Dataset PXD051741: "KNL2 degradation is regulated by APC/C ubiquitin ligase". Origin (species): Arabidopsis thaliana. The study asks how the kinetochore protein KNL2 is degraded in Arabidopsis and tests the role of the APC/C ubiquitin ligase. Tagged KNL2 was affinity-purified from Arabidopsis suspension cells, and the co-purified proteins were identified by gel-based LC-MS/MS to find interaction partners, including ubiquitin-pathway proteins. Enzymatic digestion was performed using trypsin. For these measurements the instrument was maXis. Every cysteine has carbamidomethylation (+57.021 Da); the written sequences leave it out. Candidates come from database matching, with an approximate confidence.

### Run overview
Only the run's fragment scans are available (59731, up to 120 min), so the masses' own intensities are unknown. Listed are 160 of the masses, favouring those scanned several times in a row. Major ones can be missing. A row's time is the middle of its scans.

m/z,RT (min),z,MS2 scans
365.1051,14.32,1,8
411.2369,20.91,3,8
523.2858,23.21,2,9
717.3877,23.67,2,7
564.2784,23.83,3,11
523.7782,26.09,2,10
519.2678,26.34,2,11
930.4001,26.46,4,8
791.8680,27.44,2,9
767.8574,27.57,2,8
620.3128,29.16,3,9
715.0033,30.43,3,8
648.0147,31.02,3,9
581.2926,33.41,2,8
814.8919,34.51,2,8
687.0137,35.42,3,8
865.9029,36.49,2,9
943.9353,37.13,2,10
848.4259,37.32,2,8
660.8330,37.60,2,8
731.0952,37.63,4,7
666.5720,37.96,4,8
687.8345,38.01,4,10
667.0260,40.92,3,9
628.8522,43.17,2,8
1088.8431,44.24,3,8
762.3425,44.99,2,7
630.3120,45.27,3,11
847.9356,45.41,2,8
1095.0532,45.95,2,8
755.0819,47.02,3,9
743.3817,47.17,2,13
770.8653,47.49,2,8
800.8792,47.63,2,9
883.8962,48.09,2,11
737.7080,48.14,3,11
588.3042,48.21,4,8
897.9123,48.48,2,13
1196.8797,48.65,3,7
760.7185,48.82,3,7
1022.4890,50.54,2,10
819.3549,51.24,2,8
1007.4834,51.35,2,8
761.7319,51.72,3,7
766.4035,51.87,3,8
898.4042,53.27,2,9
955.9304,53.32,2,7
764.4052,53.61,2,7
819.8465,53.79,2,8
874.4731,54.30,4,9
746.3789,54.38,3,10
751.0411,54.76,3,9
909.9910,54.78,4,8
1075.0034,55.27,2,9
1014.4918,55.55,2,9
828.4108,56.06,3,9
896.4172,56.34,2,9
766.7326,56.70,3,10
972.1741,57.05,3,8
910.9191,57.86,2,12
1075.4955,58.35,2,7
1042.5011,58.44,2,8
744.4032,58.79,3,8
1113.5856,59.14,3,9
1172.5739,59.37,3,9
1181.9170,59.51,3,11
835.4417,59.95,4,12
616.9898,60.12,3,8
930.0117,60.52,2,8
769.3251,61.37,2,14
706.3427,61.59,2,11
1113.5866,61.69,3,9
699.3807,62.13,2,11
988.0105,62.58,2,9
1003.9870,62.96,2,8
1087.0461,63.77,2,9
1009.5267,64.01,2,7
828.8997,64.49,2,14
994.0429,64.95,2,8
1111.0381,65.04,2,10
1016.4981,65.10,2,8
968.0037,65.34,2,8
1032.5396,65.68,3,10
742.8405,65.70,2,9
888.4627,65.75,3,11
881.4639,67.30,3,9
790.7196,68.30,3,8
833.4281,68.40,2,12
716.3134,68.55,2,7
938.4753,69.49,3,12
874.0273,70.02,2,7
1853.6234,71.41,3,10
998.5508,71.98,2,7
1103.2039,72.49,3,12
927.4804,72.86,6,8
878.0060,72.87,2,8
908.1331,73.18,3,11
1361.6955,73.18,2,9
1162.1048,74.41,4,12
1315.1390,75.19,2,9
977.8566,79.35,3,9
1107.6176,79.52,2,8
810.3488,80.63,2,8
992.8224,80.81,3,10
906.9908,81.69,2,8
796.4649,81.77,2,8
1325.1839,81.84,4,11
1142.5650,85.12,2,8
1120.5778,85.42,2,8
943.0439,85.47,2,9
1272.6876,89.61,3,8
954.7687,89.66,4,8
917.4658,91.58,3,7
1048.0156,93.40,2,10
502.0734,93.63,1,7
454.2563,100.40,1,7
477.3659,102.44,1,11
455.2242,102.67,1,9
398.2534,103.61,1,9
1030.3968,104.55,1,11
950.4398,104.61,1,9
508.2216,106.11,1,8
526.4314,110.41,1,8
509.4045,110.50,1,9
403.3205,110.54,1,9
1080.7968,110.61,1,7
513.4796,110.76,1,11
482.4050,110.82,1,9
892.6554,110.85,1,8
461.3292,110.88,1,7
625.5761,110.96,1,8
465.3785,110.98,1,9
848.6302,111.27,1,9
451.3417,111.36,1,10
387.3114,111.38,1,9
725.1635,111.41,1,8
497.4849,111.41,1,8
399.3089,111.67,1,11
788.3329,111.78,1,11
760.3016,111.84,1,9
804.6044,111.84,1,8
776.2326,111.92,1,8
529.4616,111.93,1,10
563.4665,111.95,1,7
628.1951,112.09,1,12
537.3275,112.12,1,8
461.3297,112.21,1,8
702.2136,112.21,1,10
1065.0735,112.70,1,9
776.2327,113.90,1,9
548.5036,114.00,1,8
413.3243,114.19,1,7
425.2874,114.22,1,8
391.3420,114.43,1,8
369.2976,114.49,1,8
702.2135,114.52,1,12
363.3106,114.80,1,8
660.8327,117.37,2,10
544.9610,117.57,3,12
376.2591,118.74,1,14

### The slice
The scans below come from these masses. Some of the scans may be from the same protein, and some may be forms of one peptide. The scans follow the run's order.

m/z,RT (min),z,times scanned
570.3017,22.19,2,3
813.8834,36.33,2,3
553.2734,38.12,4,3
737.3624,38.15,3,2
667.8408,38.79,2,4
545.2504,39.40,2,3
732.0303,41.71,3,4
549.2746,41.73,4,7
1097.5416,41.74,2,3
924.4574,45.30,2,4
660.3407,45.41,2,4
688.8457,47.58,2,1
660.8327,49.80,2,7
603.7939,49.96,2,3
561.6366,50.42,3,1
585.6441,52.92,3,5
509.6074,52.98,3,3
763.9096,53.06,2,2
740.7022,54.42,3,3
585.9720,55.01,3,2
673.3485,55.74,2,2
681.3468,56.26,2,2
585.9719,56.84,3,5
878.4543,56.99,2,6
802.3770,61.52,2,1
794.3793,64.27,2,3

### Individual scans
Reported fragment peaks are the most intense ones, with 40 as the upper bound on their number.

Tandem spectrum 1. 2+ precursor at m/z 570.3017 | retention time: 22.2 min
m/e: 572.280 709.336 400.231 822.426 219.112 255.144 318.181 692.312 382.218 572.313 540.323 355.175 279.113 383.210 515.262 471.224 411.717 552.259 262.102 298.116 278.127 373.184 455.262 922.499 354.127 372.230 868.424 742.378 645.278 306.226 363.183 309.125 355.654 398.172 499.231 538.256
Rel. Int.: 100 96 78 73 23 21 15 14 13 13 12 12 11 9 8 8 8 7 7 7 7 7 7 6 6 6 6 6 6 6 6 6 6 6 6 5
Explained peaks: 219.112 = b2, 255.144 = y2-NH3, 278.127 = y5-NH3 2+, 318.181 = b3, 355.175 = y6 2+, 382.218 = y3-H2O, 383.210 = y3-NH3, 400.231 = y3, 411.717 = y7 2+, 515.262 = y4, 572.280 = y5, 692.312 = y6-NH3, 709.336 = y6, 822.426 = y7, 868.424 = b8
Potential peptides: {"FAVIHGDQPR": 0.99}
Protein: Eukaryotic translation initiation factor 3 subunit B (TIF3B1, Q9C5Z1)

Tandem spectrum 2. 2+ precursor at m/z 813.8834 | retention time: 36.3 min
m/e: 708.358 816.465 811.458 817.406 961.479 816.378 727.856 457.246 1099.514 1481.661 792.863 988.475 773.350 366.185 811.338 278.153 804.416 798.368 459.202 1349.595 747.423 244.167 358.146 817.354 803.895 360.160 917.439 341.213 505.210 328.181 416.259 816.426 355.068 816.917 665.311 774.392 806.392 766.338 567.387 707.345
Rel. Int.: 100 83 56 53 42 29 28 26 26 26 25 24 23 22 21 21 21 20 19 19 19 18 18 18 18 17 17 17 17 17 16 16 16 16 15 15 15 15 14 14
Explained peaks: 278.153 = y2, 727.856 = y12 2+, 766.338 = b7, 1099.514 = b10, 1349.595 = b12
Potential peptides: {"GDQPRPDVSFYSMK": 0.60}
Protein: Eukaryotic translation initiation factor 3 subunit B (TIF3B1, Q9C5Z1), if the peptide is right

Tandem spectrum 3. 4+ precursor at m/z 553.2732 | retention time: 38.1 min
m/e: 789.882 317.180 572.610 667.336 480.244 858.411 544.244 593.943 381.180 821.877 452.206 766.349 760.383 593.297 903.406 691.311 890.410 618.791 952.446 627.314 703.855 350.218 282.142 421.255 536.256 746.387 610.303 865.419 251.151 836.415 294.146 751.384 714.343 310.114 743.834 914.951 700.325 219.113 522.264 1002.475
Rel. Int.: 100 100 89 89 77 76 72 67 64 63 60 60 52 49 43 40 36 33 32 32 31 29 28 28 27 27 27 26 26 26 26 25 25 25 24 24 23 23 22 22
Explained peaks: 219.113 = b2, 294.146 = y2, 310.114 = internal-HGD, 317.180 = y3-CH4SO, 350.218 = internal-VIH, 381.180 = y3, 421.255 = internal-AVIH, 480.244 = y4-CH4SO, 544.244 = y4, 593.943 = y15 3+, 627.314 = y5-CH4SO, 667.336 = b12 2+, 691.311 = y5, 714.343 = y6-CH4SO, 751.384 = b14-H2O 2+, 760.383 = b14 2+, 789.882 = y14-CH4SO 2+, 821.877 = y14 2+, 858.411 = y15-CH4SO 2+, 890.410 = y15 2+
Potential peptides: {"FAVIHGDQPRPDVSFYSM[+15.9949]K": 0.90}
Protein: Eukaryotic translation initiation factor 3 subunit B (TIF3B1, Q9C5Z1)

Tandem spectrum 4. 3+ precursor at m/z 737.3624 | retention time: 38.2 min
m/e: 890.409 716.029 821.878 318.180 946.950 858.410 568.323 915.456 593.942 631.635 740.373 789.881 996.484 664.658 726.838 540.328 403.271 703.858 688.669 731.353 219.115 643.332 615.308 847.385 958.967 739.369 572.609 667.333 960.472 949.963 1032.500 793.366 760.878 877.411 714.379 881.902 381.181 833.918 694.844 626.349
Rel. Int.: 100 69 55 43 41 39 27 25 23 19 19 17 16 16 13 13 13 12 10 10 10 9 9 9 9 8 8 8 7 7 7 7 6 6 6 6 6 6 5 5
The same neutral mass as scan 3, in a different charge state and at about the same time. Recurring here: that scan's b2, b12 2+, y3, y14 2+ and y15 2+.
Explained peaks: 219.115 = b2, 318.180 = b3, 381.181 = y3, 540.328 = a5, 568.323 = b5, 631.635 = y16 3+, 664.658 = y17 3+, 667.333 = b12 2+, 716.029 = precursor-CH4SO 3+, 731.353 = precursor-H2O 3+, 740.373 = b7, 789.881 = y14-CH4SO 2+, 793.366 = y13 2+, 821.878 = y14 2+, 833.918 = b15 2+, 858.410 = y15-CH4SO 2+, 877.411 = y7, 881.902 = y15-NH3 2+, 890.409 = y15 2+, 915.456 = b16 2+, 946.950 = y16 2+, 949.963 = b17-H2O 2+, 958.967 = b17 2+, 996.484 = y17 2+
Potential peptides: {"FAVIHGDQPRPDVSFYSM[+15.9949]K": 0.99}
Protein: Eukaryotic translation initiation factor 3 subunit B (TIF3B1, Q9C5Z1)

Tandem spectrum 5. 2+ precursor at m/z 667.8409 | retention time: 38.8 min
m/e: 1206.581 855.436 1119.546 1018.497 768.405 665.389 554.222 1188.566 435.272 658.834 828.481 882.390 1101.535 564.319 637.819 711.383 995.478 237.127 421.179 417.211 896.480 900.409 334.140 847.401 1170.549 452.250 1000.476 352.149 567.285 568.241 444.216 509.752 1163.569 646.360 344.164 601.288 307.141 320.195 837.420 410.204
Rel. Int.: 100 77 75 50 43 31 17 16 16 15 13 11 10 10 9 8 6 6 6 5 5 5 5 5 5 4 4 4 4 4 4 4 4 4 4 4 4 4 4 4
Explained peaks: 334.140 = internal-GFE, 352.149 = internal-STY, 435.272 = y3, 509.752 = y8 2+, 564.319 = y4, 658.834 = precursor-H2O 2+, 711.383 = y5, 768.405 = y6, 837.420 = y7-H2O, 855.436 = y7, 900.409 = b8, 995.478 = b9-H2O, 1018.497 = y8, 1101.535 = y9-H2O, 1119.546 = y9, 1188.566 = y10-H2O, 1206.581 = y10
Potential peptides: {"KSTYSGFELFR": 0.99}
Protein: Eukaryotic translation initiation factor 3 subunit B (TIF3B1, Q9C5Z1)

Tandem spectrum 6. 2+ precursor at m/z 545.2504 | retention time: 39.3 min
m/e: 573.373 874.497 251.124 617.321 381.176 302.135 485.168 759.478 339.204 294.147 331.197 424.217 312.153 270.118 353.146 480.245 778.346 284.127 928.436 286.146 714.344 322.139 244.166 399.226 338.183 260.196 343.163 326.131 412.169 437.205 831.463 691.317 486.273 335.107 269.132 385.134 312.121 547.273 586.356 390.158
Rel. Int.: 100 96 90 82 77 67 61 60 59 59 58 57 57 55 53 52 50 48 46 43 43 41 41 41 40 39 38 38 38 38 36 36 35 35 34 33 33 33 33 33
Explained peaks: 294.147 = y2, 312.153 = b3, 381.176 = y3, 480.245 = y4-CH4SO, 691.317 = y5, 714.344 = y6-CH4SO, 778.346 = y6, 928.436 = y8-CH4SO
Potential peptides: {"PDVSFYSM[+15.9949]K": 0.30}
Protein: Eukaryotic translation initiation factor 3 subunit B (TIF3B1, Q9C5Z1), if the peptide is right

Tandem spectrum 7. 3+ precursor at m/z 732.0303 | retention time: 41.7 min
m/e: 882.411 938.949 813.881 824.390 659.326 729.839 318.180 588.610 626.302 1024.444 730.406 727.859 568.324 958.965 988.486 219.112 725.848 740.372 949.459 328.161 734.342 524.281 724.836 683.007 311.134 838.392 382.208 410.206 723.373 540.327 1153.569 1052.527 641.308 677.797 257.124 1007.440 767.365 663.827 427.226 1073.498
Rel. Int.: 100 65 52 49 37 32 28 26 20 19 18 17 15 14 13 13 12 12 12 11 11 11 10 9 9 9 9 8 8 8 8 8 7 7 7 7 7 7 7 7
Against scan 3, the neutral mass is about 15.99 Da lighter. Recurring here: scan 3's b2. Moved by the same mass, divided by the ion's charge: scan 3's y14 2+ to 813.881, y15 2+ to 882.411.
Explained peaks: 219.112 = b2, 318.180 = b3, 540.327 = a5, 568.324 = b5, 626.302 = y16 3+, 659.326 = y17 3+, 663.827 = y11 2+, 683.007 = y18 3+, 727.859 = y12 2+, 740.372 = b7, 813.881 = y14 2+, 882.411 = y15 2+, 938.949 = y16 2+, 958.965 = b17 2+, 988.486 = y17 2+, 1073.498 = y9
Potential peptides: {"FAVIHGDQPRPDVSFYSMK": 0.90}
Protein: Eukaryotic translation initiation factor 3 subunit B (TIF3B1, Q9C5Z1)

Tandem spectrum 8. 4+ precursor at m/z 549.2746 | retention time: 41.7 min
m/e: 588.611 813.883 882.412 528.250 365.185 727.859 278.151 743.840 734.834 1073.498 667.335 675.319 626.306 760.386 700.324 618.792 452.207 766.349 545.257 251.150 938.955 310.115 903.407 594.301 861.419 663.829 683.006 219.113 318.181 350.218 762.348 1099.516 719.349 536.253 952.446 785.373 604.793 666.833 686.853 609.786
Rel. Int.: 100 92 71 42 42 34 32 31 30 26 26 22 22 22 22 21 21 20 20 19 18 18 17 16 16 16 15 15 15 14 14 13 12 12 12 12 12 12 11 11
Same neutral mass as scan 7, at another charge and at about the same time. The peaks in common include that scan's y9, y11 2+, y12 2+, y14 2+, y15 2+, y16 2+, y16 3+ and y18 3+.
Explained peaks: 219.113 = b2, 251.150 = internal-IH, 278.151 = y2, 310.115 = internal-HGD, 318.181 = b3, 350.218 = internal-VIH, 365.185 = y3, 528.250 = y4, 588.611 = y15 3+, 626.306 = y16 3+, 663.829 = y11 2+, 667.335 = b12 2+, 675.319 = y5, 683.006 = y18 3+, 719.349 = y12-NH3 2+, 727.859 = y12 2+, 760.386 = b14 2+, 762.348 = y6, 785.373 = y13 2+, 813.883 = y14 2+, 861.419 = y7, 882.412 = y15 2+, 938.955 = y16 2+, 1073.498 = y9
Potential peptides: {"FAVIHGDQPRPDVSFYSMK": 0.99}
Protein: Eukaryotic translation initiation factor 3 subunit B (TIF3B1, Q9C5Z1)

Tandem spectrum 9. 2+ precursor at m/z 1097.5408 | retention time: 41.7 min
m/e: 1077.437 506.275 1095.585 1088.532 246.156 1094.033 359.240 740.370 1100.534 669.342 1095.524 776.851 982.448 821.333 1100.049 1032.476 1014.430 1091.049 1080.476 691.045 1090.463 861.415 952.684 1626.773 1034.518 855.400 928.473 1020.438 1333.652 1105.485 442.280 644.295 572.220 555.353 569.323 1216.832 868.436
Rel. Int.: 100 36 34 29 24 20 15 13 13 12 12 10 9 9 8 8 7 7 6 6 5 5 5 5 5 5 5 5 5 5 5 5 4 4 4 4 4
Explained peaks: 740.370 = b7, 776.851 = y13-NH3 2+, 861.415 = y7, 868.436 = b8, 1088.532 = precursor-H2O 2+, 1333.652 = b12, 1626.773 = y14
Potential peptides: {"FAVIHGDQPRPDVSFYSMK": 0.60}
Protein: Eukaryotic translation initiation factor 3 subunit B (TIF3B1, Q9C5Z1), if the peptide is right

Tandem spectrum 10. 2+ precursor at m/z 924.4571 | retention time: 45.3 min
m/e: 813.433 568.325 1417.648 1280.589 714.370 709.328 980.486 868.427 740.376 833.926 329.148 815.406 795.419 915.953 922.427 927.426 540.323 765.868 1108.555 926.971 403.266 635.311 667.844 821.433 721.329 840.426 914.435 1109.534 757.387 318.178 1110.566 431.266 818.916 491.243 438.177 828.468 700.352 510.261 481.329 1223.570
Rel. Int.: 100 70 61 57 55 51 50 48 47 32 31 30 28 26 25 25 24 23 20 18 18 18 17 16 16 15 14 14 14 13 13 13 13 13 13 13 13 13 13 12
Relative to scan 7, this peptide measures about 346.17 Da lighter. Recurring here: scan 7's b3, b5 and b7. Shifted by that mass, divided by the ion's charge: that scan's y15 2+ to 709.328 (y12 2+ here), y16 2+ to 765.868 (y13 2+ here), y17 2+ to 815.406 (y14 2+ here).
Explained peaks: 318.178 = b3, 329.148 = y2, 431.266 = b4, 438.177 = internal-HGDQ, 568.325 = b5, 709.328 = y12 2+, 740.376 = b7, 765.868 = y13 2+, 815.406 = y14 2+, 833.926 = b15 2+, 868.427 = b8, 915.953 = precursor-NH3 2+, 980.486 = y8, 1108.555 = y9, 1223.570 = y10, 1280.589 = y11, 1417.648 = y12
Potential peptides: {"FAVIHGDQPRPDVSFY": 0.99}
Protein: Eukaryotic translation initiation factor 3 subunit B (TIF3B1, Q9C5Z1)

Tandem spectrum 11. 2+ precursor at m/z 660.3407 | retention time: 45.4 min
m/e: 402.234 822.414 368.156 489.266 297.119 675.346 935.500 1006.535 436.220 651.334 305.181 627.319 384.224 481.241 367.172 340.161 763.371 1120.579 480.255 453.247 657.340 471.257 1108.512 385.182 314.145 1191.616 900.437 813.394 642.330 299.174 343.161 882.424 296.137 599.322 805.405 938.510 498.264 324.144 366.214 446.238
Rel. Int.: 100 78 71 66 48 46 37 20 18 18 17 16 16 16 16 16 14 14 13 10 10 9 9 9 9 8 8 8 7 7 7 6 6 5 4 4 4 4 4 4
Explained peaks: 296.137 = b3-H2O, 297.119 = b3-NH3, 305.181 = y3, 314.145 = b3, 343.161 = internal-SPTG, 367.172 = b4-H2O, 368.156 = b4-NH3, 384.224 = y4-H2O, 385.182 = b4, 402.234 = y4, 446.238 = internal-NALF, 471.257 = y5-H2O, 480.255 = b5-H2O, 481.241 = b5-NH3, 489.266 = y5, 498.264 = b5, 627.319 = b6-H2O, 651.334 = precursor-H2O 2+, 657.340 = y6-H2O, 675.346 = y6, 822.414 = y7, 900.437 = b8-H2O, 935.500 = y8, 1006.535 = y9, 1120.579 = y10, 1191.616 = y11
Potential peptides: {"QANALFWSPTGK": 0.99}
Protein: Eukaryotic translation initiation factor 3 subunit B (TIF3B1, Q9C5Z1)

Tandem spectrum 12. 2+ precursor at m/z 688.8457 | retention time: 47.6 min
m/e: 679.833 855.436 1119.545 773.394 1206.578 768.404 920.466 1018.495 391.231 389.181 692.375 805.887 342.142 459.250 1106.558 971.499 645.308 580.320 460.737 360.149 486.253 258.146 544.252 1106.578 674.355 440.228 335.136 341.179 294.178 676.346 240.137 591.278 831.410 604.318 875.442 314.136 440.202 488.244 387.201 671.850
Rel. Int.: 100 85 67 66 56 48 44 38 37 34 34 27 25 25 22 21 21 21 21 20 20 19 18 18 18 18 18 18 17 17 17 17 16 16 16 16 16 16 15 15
Against scan 5, this peptide measures about 42.01 Da heavier. Shared peaks include scan 5's y6, y7, y8, y9 and y10.
Explained peaks: 240.137 = b2-H2O, 258.146 = b2, 341.179 = b3-H2O, 591.278 = b5-H2O, 679.833 = precursor-H2O 2+, 768.404 = y6, 855.436 = y7, 1018.495 = y8, 1119.545 = y9, 1206.578 = y10
Potential peptides: {"[+42.0106]-KSTYSGFELFR": 0.85}
Protein: Eukaryotic translation initiation factor 3 subunit B (TIF3B1, Q9C5Z1)

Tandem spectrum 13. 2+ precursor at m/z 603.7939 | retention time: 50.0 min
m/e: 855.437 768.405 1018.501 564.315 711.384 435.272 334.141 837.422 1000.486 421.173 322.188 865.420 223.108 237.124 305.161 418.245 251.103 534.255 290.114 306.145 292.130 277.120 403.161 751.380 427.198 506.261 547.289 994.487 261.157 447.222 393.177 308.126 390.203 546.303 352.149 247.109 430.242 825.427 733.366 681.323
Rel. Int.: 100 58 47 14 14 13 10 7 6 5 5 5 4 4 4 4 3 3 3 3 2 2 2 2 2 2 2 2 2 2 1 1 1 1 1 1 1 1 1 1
Against scan 5, the neutral mass is about 128.09 Da lighter. Shared peaks include scan 5's y3, y4, y5, y6, y7 and y8.
Explained peaks: 223.108 = internal-YS-CO, 251.103 = internal-YS, 277.120 = internal-FE, 290.114 = internal-YSG-H2O, 292.130 = internal-SGF, 305.161 = y2-NH3, 308.126 = internal-YSG, 322.188 = y2, 334.141 = b3-H2O, 352.149 = b3, 390.203 = internal-FEL, 418.245 = y3-NH3, 421.173 = b4-H2O, 435.272 = y3, 447.222 = internal-GFEL, 546.303 = y4-H2O, 547.289 = y4-NH3, 564.315 = y4, 711.384 = y5, 751.380 = y6-NH3, 768.405 = y6, 837.422 = y7-H2O, 855.437 = y7, 1000.486 = y8-H2O, 1018.501 = y8
Potential peptides: {"STYSGFELFR": 0.99}
Protein: Eukaryotic translation initiation factor 3 subunit B (TIF3B1, Q9C5Z1)

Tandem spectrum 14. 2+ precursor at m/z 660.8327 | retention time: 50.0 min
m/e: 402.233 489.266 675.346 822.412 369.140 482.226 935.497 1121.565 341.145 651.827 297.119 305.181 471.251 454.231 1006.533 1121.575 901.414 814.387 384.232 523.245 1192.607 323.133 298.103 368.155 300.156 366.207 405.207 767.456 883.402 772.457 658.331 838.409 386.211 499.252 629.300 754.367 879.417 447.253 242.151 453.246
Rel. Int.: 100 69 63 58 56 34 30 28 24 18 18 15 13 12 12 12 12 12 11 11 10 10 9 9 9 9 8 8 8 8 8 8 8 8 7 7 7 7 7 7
Against scan 11, this peptide measures about 0.98 Da heavier. Shared peaks include scan 11's y3, y4, y5, y6, y7, y8 and y9. Moved by the same mass: scan 11's b5 to 499.252, y10 to 1121.565, y11 to 1192.607.
Explained peaks: 297.119 = b3-H2O, 298.103 = b3-NH3, 300.156 = internal-N[+0.9840]AL, 305.181 = y3, 368.155 = b4-H2O, 369.140 = b4-NH3, 402.233 = y4, 471.251 = y5-H2O, 482.226 = b5-NH3, 489.266 = y5, 499.252 = b5, 651.827 = precursor-H2O 2+, 675.346 = y6, 814.387 = b7-H2O, 822.412 = y7, 901.414 = b8-H2O, 935.497 = y8, 1006.533 = y9, 1121.565 = y10, 1192.607 = y11
Potential peptides: {"QAN[+0.9840]ALFWSPTGK": 0.99}
Protein: Eukaryotic translation initiation factor 3 subunit B (TIF3B1, Q9C5Z1)

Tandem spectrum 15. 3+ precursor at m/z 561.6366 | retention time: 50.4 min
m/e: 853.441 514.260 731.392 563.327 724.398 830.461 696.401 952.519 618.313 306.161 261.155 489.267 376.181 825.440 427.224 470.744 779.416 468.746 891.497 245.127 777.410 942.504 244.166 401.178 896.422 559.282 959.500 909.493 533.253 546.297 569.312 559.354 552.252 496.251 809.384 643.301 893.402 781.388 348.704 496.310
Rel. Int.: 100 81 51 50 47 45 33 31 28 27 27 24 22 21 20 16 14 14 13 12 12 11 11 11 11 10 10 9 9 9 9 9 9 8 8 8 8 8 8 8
Explained peaks: 261.155 = y2, 306.161 = b5 2+, 376.181 = y3, 401.178 = b3, 427.224 = b7 2+, 489.267 = y4, 496.251 = b4-H2O, 514.260 = b4, 618.313 = y5, 696.401 = a6, 724.398 = b6, 731.392 = y6, 825.440 = a7, 830.461 = y7, 853.441 = b7, 952.519 = b8, 959.500 = y8
Potential peptides: {"ERDIPIEVLELDNK": 0.99}
Protein: Eukaryotic translation initiation factor 3 subunit B (TIF3B1, Q9C5Z1)

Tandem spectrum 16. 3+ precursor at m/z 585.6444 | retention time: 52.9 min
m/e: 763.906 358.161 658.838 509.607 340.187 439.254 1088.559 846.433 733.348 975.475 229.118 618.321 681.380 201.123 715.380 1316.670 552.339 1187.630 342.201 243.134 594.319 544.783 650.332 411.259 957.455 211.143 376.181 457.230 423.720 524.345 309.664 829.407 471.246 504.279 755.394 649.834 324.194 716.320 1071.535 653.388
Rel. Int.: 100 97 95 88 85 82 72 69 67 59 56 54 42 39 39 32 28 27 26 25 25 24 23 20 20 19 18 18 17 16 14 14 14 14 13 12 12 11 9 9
Explained peaks: 201.123 = a2, 211.143 = internal-IP, 229.118 = b2, 243.134 = internal-IE, 309.664 = y5 2+, 324.194 = internal-IEV-H2O, 340.187 = internal-PIE, 342.201 = internal-IEV, 358.161 = internal-ELD, 376.181 = y3, 411.259 = a4, 423.720 = y7 2+, 439.254 = b4, 471.246 = internal-EVLE, 504.279 = y4, 509.607 = y13 3+, 544.783 = y9 2+, 552.339 = internal-PIEVL, 594.319 = y10 2+, 618.321 = y5, 649.834 = y11-H2O 2+, 650.332 = y11-NH3 2+, 658.838 = y11 2+, 681.380 = internal-PIEVLE, 715.380 = y12 2+, 716.320 = y6-NH3, 733.348 = y6, 755.394 = y13-NH3 2+, 763.906 = y13 2+, 829.407 = y7-NH3, 846.433 = y7, 975.475 = y8, 1071.535 = y9-NH3, 1088.559 = y9, 1187.630 = y10, 1316.670 = y11
Potential peptides: {"DIPIEVLELDNKNDK": 0.99}
Protein: Eukaryotic translation initiation factor 3 subunit B (TIF3B1, Q9C5Z1)

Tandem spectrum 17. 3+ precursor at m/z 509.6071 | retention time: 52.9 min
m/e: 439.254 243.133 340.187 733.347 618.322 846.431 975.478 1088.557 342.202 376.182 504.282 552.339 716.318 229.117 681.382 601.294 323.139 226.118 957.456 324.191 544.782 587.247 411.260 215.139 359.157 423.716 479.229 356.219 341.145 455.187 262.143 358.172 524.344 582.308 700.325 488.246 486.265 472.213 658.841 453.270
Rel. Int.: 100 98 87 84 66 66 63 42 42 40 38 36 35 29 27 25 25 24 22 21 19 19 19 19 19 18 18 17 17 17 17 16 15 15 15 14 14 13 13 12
Relative to scan 16, the neutral mass is about 228.11 Da lighter. Shared peaks include that scan's y5, y6, y7, y7 2+, y8, y9, y9 2+ and y11 2+.
Explained peaks: 215.139 = internal-IE-CO, 229.117 = internal-EV, 243.133 = internal-IE, 262.143 = y2, 324.191 = internal-IEV-H2O, 340.187 = b3, 342.202 = internal-IEV, 356.219 = internal-LEL, 358.172 = y3-H2O, 359.157 = y3-NH3, 376.182 = y3, 411.260 = a4, 423.716 = y7 2+, 439.254 = b4, 472.213 = internal-DNKN, 479.229 = y8-H2O 2+, 486.265 = y4-H2O, 488.246 = y8 2+, 504.282 = y4, 524.344 = a5, 544.782 = y9 2+, 552.339 = b5, 601.294 = y5-NH3, 618.322 = y5, 658.841 = y11 2+, 681.382 = b6, 716.318 = y6-NH3, 733.347 = y6, 846.431 = y7, 957.456 = y8-H2O, 975.478 = y8, 1088.557 = y9
Potential peptides: {"PIEVLELDNKNDK": 0.99}
Protein: Eukaryotic translation initiation factor 3 subunit B (TIF3B1, Q9C5Z1)

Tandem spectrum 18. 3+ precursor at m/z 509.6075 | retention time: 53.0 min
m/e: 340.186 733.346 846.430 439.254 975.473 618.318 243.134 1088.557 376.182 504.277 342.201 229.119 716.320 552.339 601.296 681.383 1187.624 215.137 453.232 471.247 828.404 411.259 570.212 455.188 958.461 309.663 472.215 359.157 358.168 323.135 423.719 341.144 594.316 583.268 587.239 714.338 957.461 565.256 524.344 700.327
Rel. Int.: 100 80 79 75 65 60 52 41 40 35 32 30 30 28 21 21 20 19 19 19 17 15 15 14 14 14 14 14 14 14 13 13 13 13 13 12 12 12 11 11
The same precursor as scan 17 and at about the same time. The peaks in common include that scan's y3, y4, y5, y6, y7, y7 2+, y8 and y9.
Explained peaks: 215.137 = internal-IE-CO, 229.119 = internal-EV, 243.134 = internal-IE, 309.663 = y5 2+, 340.186 = b3, 342.201 = internal-IEV, 358.168 = y3-H2O, 359.157 = y3-NH3, 376.182 = y3, 411.259 = a4, 423.719 = y7 2+, 439.254 = b4, 471.247 = internal-EVLE, 472.215 = internal-DNKN, 504.277 = y4, 524.344 = a5, 552.339 = b5, 594.316 = y10 2+, 601.296 = y5-NH3, 618.318 = y5, 681.383 = b6, 716.320 = y6-NH3, 733.346 = y6, 846.430 = y7, 957.461 = y8-H2O, 958.461 = y8-H2O iso1, 975.473 = y8, 1088.557 = y9, 1187.624 = y10
Potential peptides: {"PIEVLELDNKNDK": 0.99}
Protein: Eukaryotic translation initiation factor 3 subunit B (TIF3B1, Q9C5Z1)

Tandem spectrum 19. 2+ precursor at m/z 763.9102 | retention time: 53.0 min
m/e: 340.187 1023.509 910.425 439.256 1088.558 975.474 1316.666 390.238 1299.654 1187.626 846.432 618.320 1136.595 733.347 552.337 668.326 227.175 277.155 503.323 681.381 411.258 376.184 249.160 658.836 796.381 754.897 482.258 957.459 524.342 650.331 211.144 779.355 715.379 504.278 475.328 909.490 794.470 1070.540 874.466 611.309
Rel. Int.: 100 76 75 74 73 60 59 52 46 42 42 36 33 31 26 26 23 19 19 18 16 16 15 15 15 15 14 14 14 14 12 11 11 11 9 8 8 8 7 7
The same neutral mass as scan 18, at another charge and at about the same time. The peaks in common include scan 18's y3, y4, y5, y6, y7, y8, y9 and y10.
Explained peaks: 211.144 = b2, 340.187 = b3, 376.184 = y3, 411.258 = a4, 439.256 = b4, 504.278 = y4, 524.342 = a5, 552.337 = b5, 618.320 = y5, 650.331 = y11-NH3 2+, 658.836 = y11 2+, 681.381 = b6, 715.379 = y12 2+, 733.347 = y6, 754.897 = precursor-H2O 2+, 794.470 = b7, 846.432 = y7, 909.490 = b8, 957.459 = y8-H2O, 975.474 = y8, 1070.540 = y9-H2O, 1088.558 = y9, 1187.626 = y10, 1316.666 = y11
Potential peptides: {"PIEVLELDNKNDK": 0.99}
Protein: Eukaryotic translation initiation factor 3 subunit B (TIF3B1, Q9C5Z1)

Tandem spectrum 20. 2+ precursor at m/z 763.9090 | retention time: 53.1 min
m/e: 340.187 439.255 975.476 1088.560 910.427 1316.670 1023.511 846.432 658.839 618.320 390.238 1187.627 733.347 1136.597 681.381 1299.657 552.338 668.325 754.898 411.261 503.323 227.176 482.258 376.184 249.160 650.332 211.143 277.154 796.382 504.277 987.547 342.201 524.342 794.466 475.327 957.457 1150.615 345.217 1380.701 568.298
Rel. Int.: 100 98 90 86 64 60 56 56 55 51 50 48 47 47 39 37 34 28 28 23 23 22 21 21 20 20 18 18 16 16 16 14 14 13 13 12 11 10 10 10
Same precursor as scan 19 and at about the same time. Shared peaks include scan 19's y5, y6, y7, y8, y9, y10, y11 and y11 2+.
Explained peaks: 211.143 = b2, 340.187 = b3, 342.201 = internal-IEV, 376.184 = y3, 411.261 = a4, 439.255 = b4, 504.277 = y4, 524.342 = a5, 552.338 = b5, 618.320 = y5, 658.839 = y11 2+, 681.381 = b6, 733.347 = y6, 754.898 = precursor-H2O 2+, 794.466 = b7, 846.432 = y7, 957.457 = y8-H2O, 975.476 = y8, 1088.560 = y9, 1187.627 = y10, 1316.670 = y11, 1380.701 = b12
Potential peptides: {"PIEVLELDNKNDK": 0.99}
Protein: Eukaryotic translation initiation factor 3 subunit B (TIF3B1, Q9C5Z1)

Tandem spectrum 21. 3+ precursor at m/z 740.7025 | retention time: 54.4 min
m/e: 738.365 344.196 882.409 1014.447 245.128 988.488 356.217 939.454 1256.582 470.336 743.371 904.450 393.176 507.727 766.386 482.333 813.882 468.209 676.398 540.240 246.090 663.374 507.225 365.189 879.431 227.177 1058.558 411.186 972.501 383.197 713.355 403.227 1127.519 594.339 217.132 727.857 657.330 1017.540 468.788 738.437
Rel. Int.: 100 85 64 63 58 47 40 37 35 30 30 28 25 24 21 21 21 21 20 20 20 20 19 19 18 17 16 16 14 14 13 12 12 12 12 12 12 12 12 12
Explained peaks: 217.132 = a2, 245.128 = b2, 344.196 = b3, 365.189 = y3, 594.339 = b5, 727.857 = y12 2+, 766.386 = b7, 813.882 = y14 2+, 882.409 = y15 2+, 988.488 = y17 2+
Potential peptides: {"[+26.0157]-FAVIHGDQPRPDVSFYSMK": 0.40}
Protein: Eukaryotic translation initiation factor 3 subunit B (TIF3B1, Q9C5Z1), if the peptide is right

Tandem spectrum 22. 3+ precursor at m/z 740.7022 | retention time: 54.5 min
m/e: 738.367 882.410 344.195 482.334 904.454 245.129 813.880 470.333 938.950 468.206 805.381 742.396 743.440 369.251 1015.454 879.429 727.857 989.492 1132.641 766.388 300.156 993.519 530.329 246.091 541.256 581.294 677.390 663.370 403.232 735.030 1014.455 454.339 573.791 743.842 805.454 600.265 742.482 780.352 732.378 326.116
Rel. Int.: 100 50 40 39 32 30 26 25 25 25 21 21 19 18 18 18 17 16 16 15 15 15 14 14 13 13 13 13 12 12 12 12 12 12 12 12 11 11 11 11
Explained peaks: 245.129 = b2, 344.195 = b3, 727.857 = y12 2+, 735.030 = precursor-NH3 3+, 766.388 = b7, 813.880 = y14 2+, 882.410 = y15 2+, 938.950 = y16 2+
Potential peptides: {"[+26.0157]-FAVIHGDQPRPDVSFYSMK": 0.35}
Protein: Eukaryotic translation initiation factor 3 subunit B (TIF3B1, Q9C5Z1), if the peptide is right

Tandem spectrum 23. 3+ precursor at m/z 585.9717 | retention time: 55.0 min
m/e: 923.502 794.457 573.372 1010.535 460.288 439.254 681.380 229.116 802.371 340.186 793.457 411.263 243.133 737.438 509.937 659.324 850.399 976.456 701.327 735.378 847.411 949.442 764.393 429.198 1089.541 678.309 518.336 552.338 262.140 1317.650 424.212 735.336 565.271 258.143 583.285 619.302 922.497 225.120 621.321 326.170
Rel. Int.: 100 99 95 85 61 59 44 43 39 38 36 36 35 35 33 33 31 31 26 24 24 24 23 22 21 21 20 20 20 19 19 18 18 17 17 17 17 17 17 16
Compared with scan 16, this peptide measures about 0.98 Da heavier. Shared peaks include that scan's b2 and b4. Moved by the same mass, divided by the ion's charge: scan 16's y5 to 619.302, y7 to 847.411, y7 2+ to 424.212, y8 to 976.456, y9 to 1089.541.
Explained peaks: 229.116 = b2, 262.140 = y2, 326.170 = b3, 340.186 = internal-PIE, 424.212 = y7 2+, 439.254 = b4, 509.937 = y13 3+, 552.338 = internal-PIEVL, 619.302 = y5, 659.324 = y11 2+, 681.380 = internal-PIEVLE, 764.393 = y13 2+, 847.411 = y7, 976.456 = y8, 1089.541 = y9, 1317.650 = y11
Potential peptides: {"DIPIEVLELDNKN[+0.9840]DK": 0.65, "DIPIEVLELDN[+0.9840]KNDK": 0.35}
Localization is not certain.
Protein: Eukaryotic translation initiation factor 3 subunit B (TIF3B1, Q9C5Z1)

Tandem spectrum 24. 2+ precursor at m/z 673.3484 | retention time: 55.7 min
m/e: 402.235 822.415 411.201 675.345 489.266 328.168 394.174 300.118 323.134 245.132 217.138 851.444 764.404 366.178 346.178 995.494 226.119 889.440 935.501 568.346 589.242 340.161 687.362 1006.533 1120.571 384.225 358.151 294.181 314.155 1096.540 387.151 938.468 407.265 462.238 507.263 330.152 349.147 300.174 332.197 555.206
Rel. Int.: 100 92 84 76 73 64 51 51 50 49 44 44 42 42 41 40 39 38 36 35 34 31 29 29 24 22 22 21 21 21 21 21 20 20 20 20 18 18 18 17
Against scan 11, this peptide measures about 26.02 Da heavier. Recurring here: scan 11's y4, y5, y6, y7, y8, y9 and y10. Shifted by that mass: that scan's b3 to 340.161, b4 to 411.201.
Explained peaks: 226.119 = b2, 323.134 = b3-NH3, 332.197 = internal-ALF, 340.161 = b3, 384.225 = y4-H2O, 394.174 = b4-NH3, 402.235 = y4, 411.201 = b4, 489.266 = y5, 675.345 = y6, 822.415 = y7, 935.501 = y8, 1006.533 = y9, 1120.571 = y10
Potential peptides: {"[+26.0157]-QANALFWSPTGK": 0.90}
Protein: Eukaryotic translation initiation factor 3 subunit B (TIF3B1, Q9C5Z1)

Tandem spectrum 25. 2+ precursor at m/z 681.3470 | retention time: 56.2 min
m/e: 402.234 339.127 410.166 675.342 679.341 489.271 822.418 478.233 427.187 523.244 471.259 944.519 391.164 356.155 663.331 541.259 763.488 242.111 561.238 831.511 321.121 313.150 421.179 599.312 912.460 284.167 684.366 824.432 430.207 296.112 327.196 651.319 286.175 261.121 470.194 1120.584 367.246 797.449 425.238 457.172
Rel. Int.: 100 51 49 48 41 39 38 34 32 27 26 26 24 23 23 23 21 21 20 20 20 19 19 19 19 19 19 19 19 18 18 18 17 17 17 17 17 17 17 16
Relative to scan 11, this peptide measures about 42.01 Da heavier. Recurring here: scan 11's y4, y5, y6, y7 and y10. Moved by the same mass: scan 11's b3 to 356.155, b4 to 427.187.
Explained peaks: 242.111 = b2, 339.127 = b3-NH3, 356.155 = b3, 402.234 = y4, 410.166 = b4-NH3, 427.187 = b4, 471.259 = y5-H2O, 489.271 = y5, 523.244 = b5-NH3, 675.342 = y6, 822.418 = y7, 1120.584 = y10
Potential peptides: {"[+42.0106]-QANALFWSPTGK": 0.85}
Protein: Eukaryotic translation initiation factor 3 subunit B (TIF3B1, Q9C5Z1)

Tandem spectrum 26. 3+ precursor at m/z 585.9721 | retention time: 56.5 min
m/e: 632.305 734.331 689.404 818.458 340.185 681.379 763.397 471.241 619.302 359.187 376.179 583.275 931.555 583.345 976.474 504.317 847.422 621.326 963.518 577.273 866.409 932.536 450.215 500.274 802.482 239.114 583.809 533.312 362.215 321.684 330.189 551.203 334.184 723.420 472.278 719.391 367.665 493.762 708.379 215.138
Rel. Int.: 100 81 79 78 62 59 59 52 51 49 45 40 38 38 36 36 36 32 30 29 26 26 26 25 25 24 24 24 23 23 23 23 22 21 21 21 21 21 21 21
Compared with scan 16, the neutral mass is about 0.98 Da heavier. Recurring here: that scan's y3. Shifted by that mass: scan 16's y5 to 619.302, y6 to 734.331, y7 to 847.422, y8 to 976.474.
Explained peaks: 367.665 = y6 2+, 376.179 = y3, 619.302 = y5, 734.331 = y6, 847.422 = y7, 976.474 = y8
Potential peptides: {"DIPIEVLELDN[+0.9840]KNDK": 0.60, "DIPIEVLELDNKN[+0.9840]DK": 0.15}
Localization is not certain.
Protein: Eukaryotic translation initiation factor 3 subunit B (TIF3B1, Q9C5Z1), if the peptide is right

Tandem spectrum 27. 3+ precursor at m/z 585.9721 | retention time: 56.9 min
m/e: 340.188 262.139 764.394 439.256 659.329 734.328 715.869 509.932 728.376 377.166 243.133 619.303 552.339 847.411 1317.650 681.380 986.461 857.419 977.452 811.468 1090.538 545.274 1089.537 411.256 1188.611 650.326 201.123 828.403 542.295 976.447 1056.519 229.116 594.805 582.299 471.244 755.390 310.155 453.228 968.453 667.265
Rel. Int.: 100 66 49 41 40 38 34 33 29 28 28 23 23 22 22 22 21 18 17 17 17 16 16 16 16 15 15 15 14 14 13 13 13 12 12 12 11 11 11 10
Compared with scan 16, the neutral mass is about 0.98 Da heavier. Recurring here: scan 16's b2 and b4. Shifted by that mass, divided by the ion's charge: that scan's y3 to 377.166, y5 to 619.303, y5 2+ to 310.155, y6 to 734.328, y7 to 847.411.
Explained peaks: 201.123 = a2, 229.116 = b2, 243.133 = internal-IE, 262.139 = y2, 310.155 = y5 2+, 340.188 = internal-PIE, 377.166 = y3, 411.256 = a4, 439.256 = b4, 471.244 = internal-EVLE, 509.932 = y13 3+, 545.274 = y9 2+, 552.339 = internal-PIEVL, 594.805 = y10 2+, 619.303 = y5, 650.326 = y11-H2O 2+, 659.329 = y11 2+, 681.380 = internal-PIEVLE, 715.869 = y12 2+, 734.328 = y6, 755.390 = y13-H2O 2+, 764.394 = y13 2+, 847.411 = y7, 976.447 = y8, 1089.537 = y9, 1090.538 = y9 iso1, 1188.611 = y10, 1317.650 = y11
Potential peptides: {"DIPIEVLELDNKN[+0.9840]DK": 0.95}
Protein: Eukaryotic translation initiation factor 3 subunit B (TIF3B1, Q9C5Z1)

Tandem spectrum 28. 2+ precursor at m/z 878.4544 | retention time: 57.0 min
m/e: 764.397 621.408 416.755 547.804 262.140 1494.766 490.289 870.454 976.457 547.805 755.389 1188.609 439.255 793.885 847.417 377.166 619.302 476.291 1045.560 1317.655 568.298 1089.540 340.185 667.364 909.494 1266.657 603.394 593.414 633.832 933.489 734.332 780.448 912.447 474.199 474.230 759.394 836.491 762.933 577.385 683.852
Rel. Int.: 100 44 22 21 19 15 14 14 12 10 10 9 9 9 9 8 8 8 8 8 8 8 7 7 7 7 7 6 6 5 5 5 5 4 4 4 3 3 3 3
The same neutral mass as scan 27, at another charge and at about the same time. The peaks in common include scan 27's y5, y6, y7, y8, y9, y10, y11 and y13 2+.
Explained peaks: 262.140 = y2, 340.185 = internal-PIE, 377.166 = y3, 439.255 = b4, 568.298 = b5, 619.302 = y5, 667.364 = b6, 734.332 = y6, 755.389 = y13-H2O 2+, 764.397 = y13 2+, 780.448 = b7, 847.417 = y7, 909.494 = b8, 976.457 = y8, 1089.540 = y9, 1188.609 = y10, 1317.655 = y11, 1494.766 = b13
Potential peptides: {"DIPIEVLELDNKN[+0.9840]DK": 0.98}
Protein: Eukaryotic translation initiation factor 3 subunit B (TIF3B1, Q9C5Z1)

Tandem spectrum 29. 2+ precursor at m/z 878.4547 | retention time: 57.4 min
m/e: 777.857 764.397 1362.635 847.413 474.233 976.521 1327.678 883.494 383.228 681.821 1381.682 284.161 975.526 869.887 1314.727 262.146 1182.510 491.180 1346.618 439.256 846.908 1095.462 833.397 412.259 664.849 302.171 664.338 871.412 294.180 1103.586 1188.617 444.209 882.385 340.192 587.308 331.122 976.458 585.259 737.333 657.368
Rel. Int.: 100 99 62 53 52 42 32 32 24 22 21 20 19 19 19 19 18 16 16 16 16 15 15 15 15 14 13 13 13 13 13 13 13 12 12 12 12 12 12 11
Explained peaks: 439.256 = b4, 764.397 = y13 2+, 847.413 = y7, 976.458 = y8, 1188.617 = y10
Potential peptides: {"DIPIEVLELDNKN[+0.9840]DK": 0.35, "DIPIEVLELDN[+0.9840]KNDK": 0.20}
Localization is not certain.
Protein: Eukaryotic translation initiation factor 3 subunit B (TIF3B1, Q9C5Z1), if the peptide is right

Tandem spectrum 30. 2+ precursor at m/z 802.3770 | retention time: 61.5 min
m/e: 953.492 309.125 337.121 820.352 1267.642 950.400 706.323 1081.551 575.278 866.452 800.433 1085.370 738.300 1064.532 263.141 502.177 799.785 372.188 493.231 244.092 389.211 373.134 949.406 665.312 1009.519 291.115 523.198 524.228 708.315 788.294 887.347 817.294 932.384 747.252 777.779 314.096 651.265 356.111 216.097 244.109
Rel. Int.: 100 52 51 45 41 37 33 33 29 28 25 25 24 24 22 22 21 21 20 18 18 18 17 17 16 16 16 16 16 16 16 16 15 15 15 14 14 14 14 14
Explained peaks: 309.125 = a2, 337.121 = b2, 523.198 = b3, 651.265 = b4, 738.300 = b5, 866.452 = y8, 953.492 = y9, 1064.532 = y10-NH3, 1081.551 = y10, 1267.642 = y11
Potential peptides: {"[+26.0157]-M[+15.9949]YWQSSGEYLAVK": 0.35}
Protein: Eukaryotic translation initiation factor 3 subunit B (TIF3B1, Q9C5Z1), if the peptide is right

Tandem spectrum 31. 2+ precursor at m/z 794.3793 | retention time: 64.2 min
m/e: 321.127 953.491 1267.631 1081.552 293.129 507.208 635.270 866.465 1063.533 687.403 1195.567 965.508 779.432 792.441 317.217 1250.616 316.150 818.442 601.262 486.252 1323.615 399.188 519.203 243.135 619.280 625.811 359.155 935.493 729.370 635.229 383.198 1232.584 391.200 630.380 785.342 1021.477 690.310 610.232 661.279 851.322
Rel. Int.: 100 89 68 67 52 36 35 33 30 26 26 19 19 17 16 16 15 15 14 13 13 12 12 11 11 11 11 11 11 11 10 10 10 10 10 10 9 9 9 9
Explained peaks: 293.129 = a2, 317.217 = y3, 321.127 = b2, 507.208 = b3, 625.811 = y11-NH3 2+, 635.270 = b4, 779.432 = y7, 866.465 = y8, 935.493 = y9-H2O, 953.491 = y9, 1063.533 = y10-H2O, 1081.552 = y10, 1250.616 = y11-NH3, 1267.631 = y11
Potential peptides: {"[+26.0157]-MYWQSSGEYLAVK": 0.90}
Protein: Eukaryotic translation initiation factor 3 subunit B (TIF3B1, Q9C5Z1)

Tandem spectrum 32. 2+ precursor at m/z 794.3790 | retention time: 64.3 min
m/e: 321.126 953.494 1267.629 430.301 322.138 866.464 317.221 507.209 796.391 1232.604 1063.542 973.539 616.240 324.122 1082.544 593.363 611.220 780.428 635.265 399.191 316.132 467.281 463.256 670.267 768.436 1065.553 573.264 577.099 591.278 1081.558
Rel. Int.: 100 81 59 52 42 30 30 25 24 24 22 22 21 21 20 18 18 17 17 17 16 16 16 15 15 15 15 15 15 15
The same precursor as scan 31 and at about the same time. The peaks in common include scan 31's b2, b3, b4, y3, y8, y9, y10 and y11.
Explained peaks: 317.221 = y3, 321.126 = b2, 430.301 = y4, 507.209 = b3, 593.363 = y5, 635.265 = b4, 866.464 = y8, 953.494 = y9, 1063.542 = y10-H2O, 1081.558 = y10, 1267.629 = y11
Potential peptides: {"[+26.0157]-MYWQSSGEYLAVK": 0.85}
Protein: Eukaryotic translation initiation factor 3 subunit B (TIF3B1, Q9C5Z1)

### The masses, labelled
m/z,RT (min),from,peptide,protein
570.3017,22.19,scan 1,FAVIHGDQPR,TIF3B1
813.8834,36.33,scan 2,GDQPRPDVSFYSMK (uncertain),"TIF3B1, if the peptide is right"
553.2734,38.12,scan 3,FAVIHGDQPRPDVSFYSM[+15.9949]K,TIF3B1
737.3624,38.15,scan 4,FAVIHGDQPRPDVSFYSM[+15.9949]K,TIF3B1
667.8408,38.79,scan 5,KSTYSGFELFR,TIF3B1
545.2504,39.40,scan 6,PDVSFYSM[+15.9949]K (only a guess),"TIF3B1, if the peptide is right"
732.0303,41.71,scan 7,FAVIHGDQPRPDVSFYSMK,TIF3B1
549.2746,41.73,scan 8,FAVIHGDQPRPDVSFYSMK,TIF3B1
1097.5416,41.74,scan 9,FAVIHGDQPRPDVSFYSMK (uncertain),"TIF3B1, if the peptide is right"
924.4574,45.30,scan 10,FAVIHGDQPRPDVSFY,TIF3B1
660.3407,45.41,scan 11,QANALFWSPTGK,TIF3B1
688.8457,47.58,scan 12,[+42.0106]-KSTYSGFELFR,TIF3B1
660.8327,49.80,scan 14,QAN[+0.9840]ALFWSPTGK,TIF3B1
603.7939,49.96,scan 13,STYSGFELFR,TIF3B1
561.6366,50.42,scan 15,ERDIPIEVLELDNK,TIF3B1
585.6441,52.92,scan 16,DIPIEVLELDNKNDK,TIF3B1
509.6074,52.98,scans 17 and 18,PIEVLELDNKNDK,TIF3B1
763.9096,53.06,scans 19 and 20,PIEVLELDNKNDK,TIF3B1
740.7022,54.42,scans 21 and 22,[+26.0157]-FAVIHGDQPRPDVSFYSMK (only a guess),"TIF3B1, if the peptide is right"
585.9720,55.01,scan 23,DIPIEVLELDNKN[+0.9840]DK (site uncertain),TIF3B1
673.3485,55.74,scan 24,[+26.0157]-QANALFWSPTGK,TIF3B1
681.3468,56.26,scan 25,[+42.0106]-QANALFWSPTGK,TIF3B1
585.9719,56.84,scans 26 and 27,DIPIEVLELDNKN[+0.9840]DK,TIF3B1
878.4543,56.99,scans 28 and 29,DIPIEVLELDNKN[+0.9840]DK,TIF3B1
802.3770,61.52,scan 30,[+26.0157]-M[+15.9949]YWQSSGEYLAVK (only a guess),"TIF3B1, if the peptide is right"
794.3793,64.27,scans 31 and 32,[+26.0157]-MYWQSSGEYLAVK,TIF3B1

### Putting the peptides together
- Scans 1, 3, 4, 5, 7, 8, 10, 11, 12, 13, 14, 15, 16, 17, 18, 19, 20, 23, 24, 25, 27, 28, 31 and 32: 10 peptides of Eukaryotic translation initiation factor 3 subunit B (TIF3B1, Q9C5Z1). These scans cover residues 412-424, 433-443, 446-462, 475-493 and 511-522 of its 712 residues. Scans 2, 6, 9, 21, 22, 26, 29 and 30 may belong here too.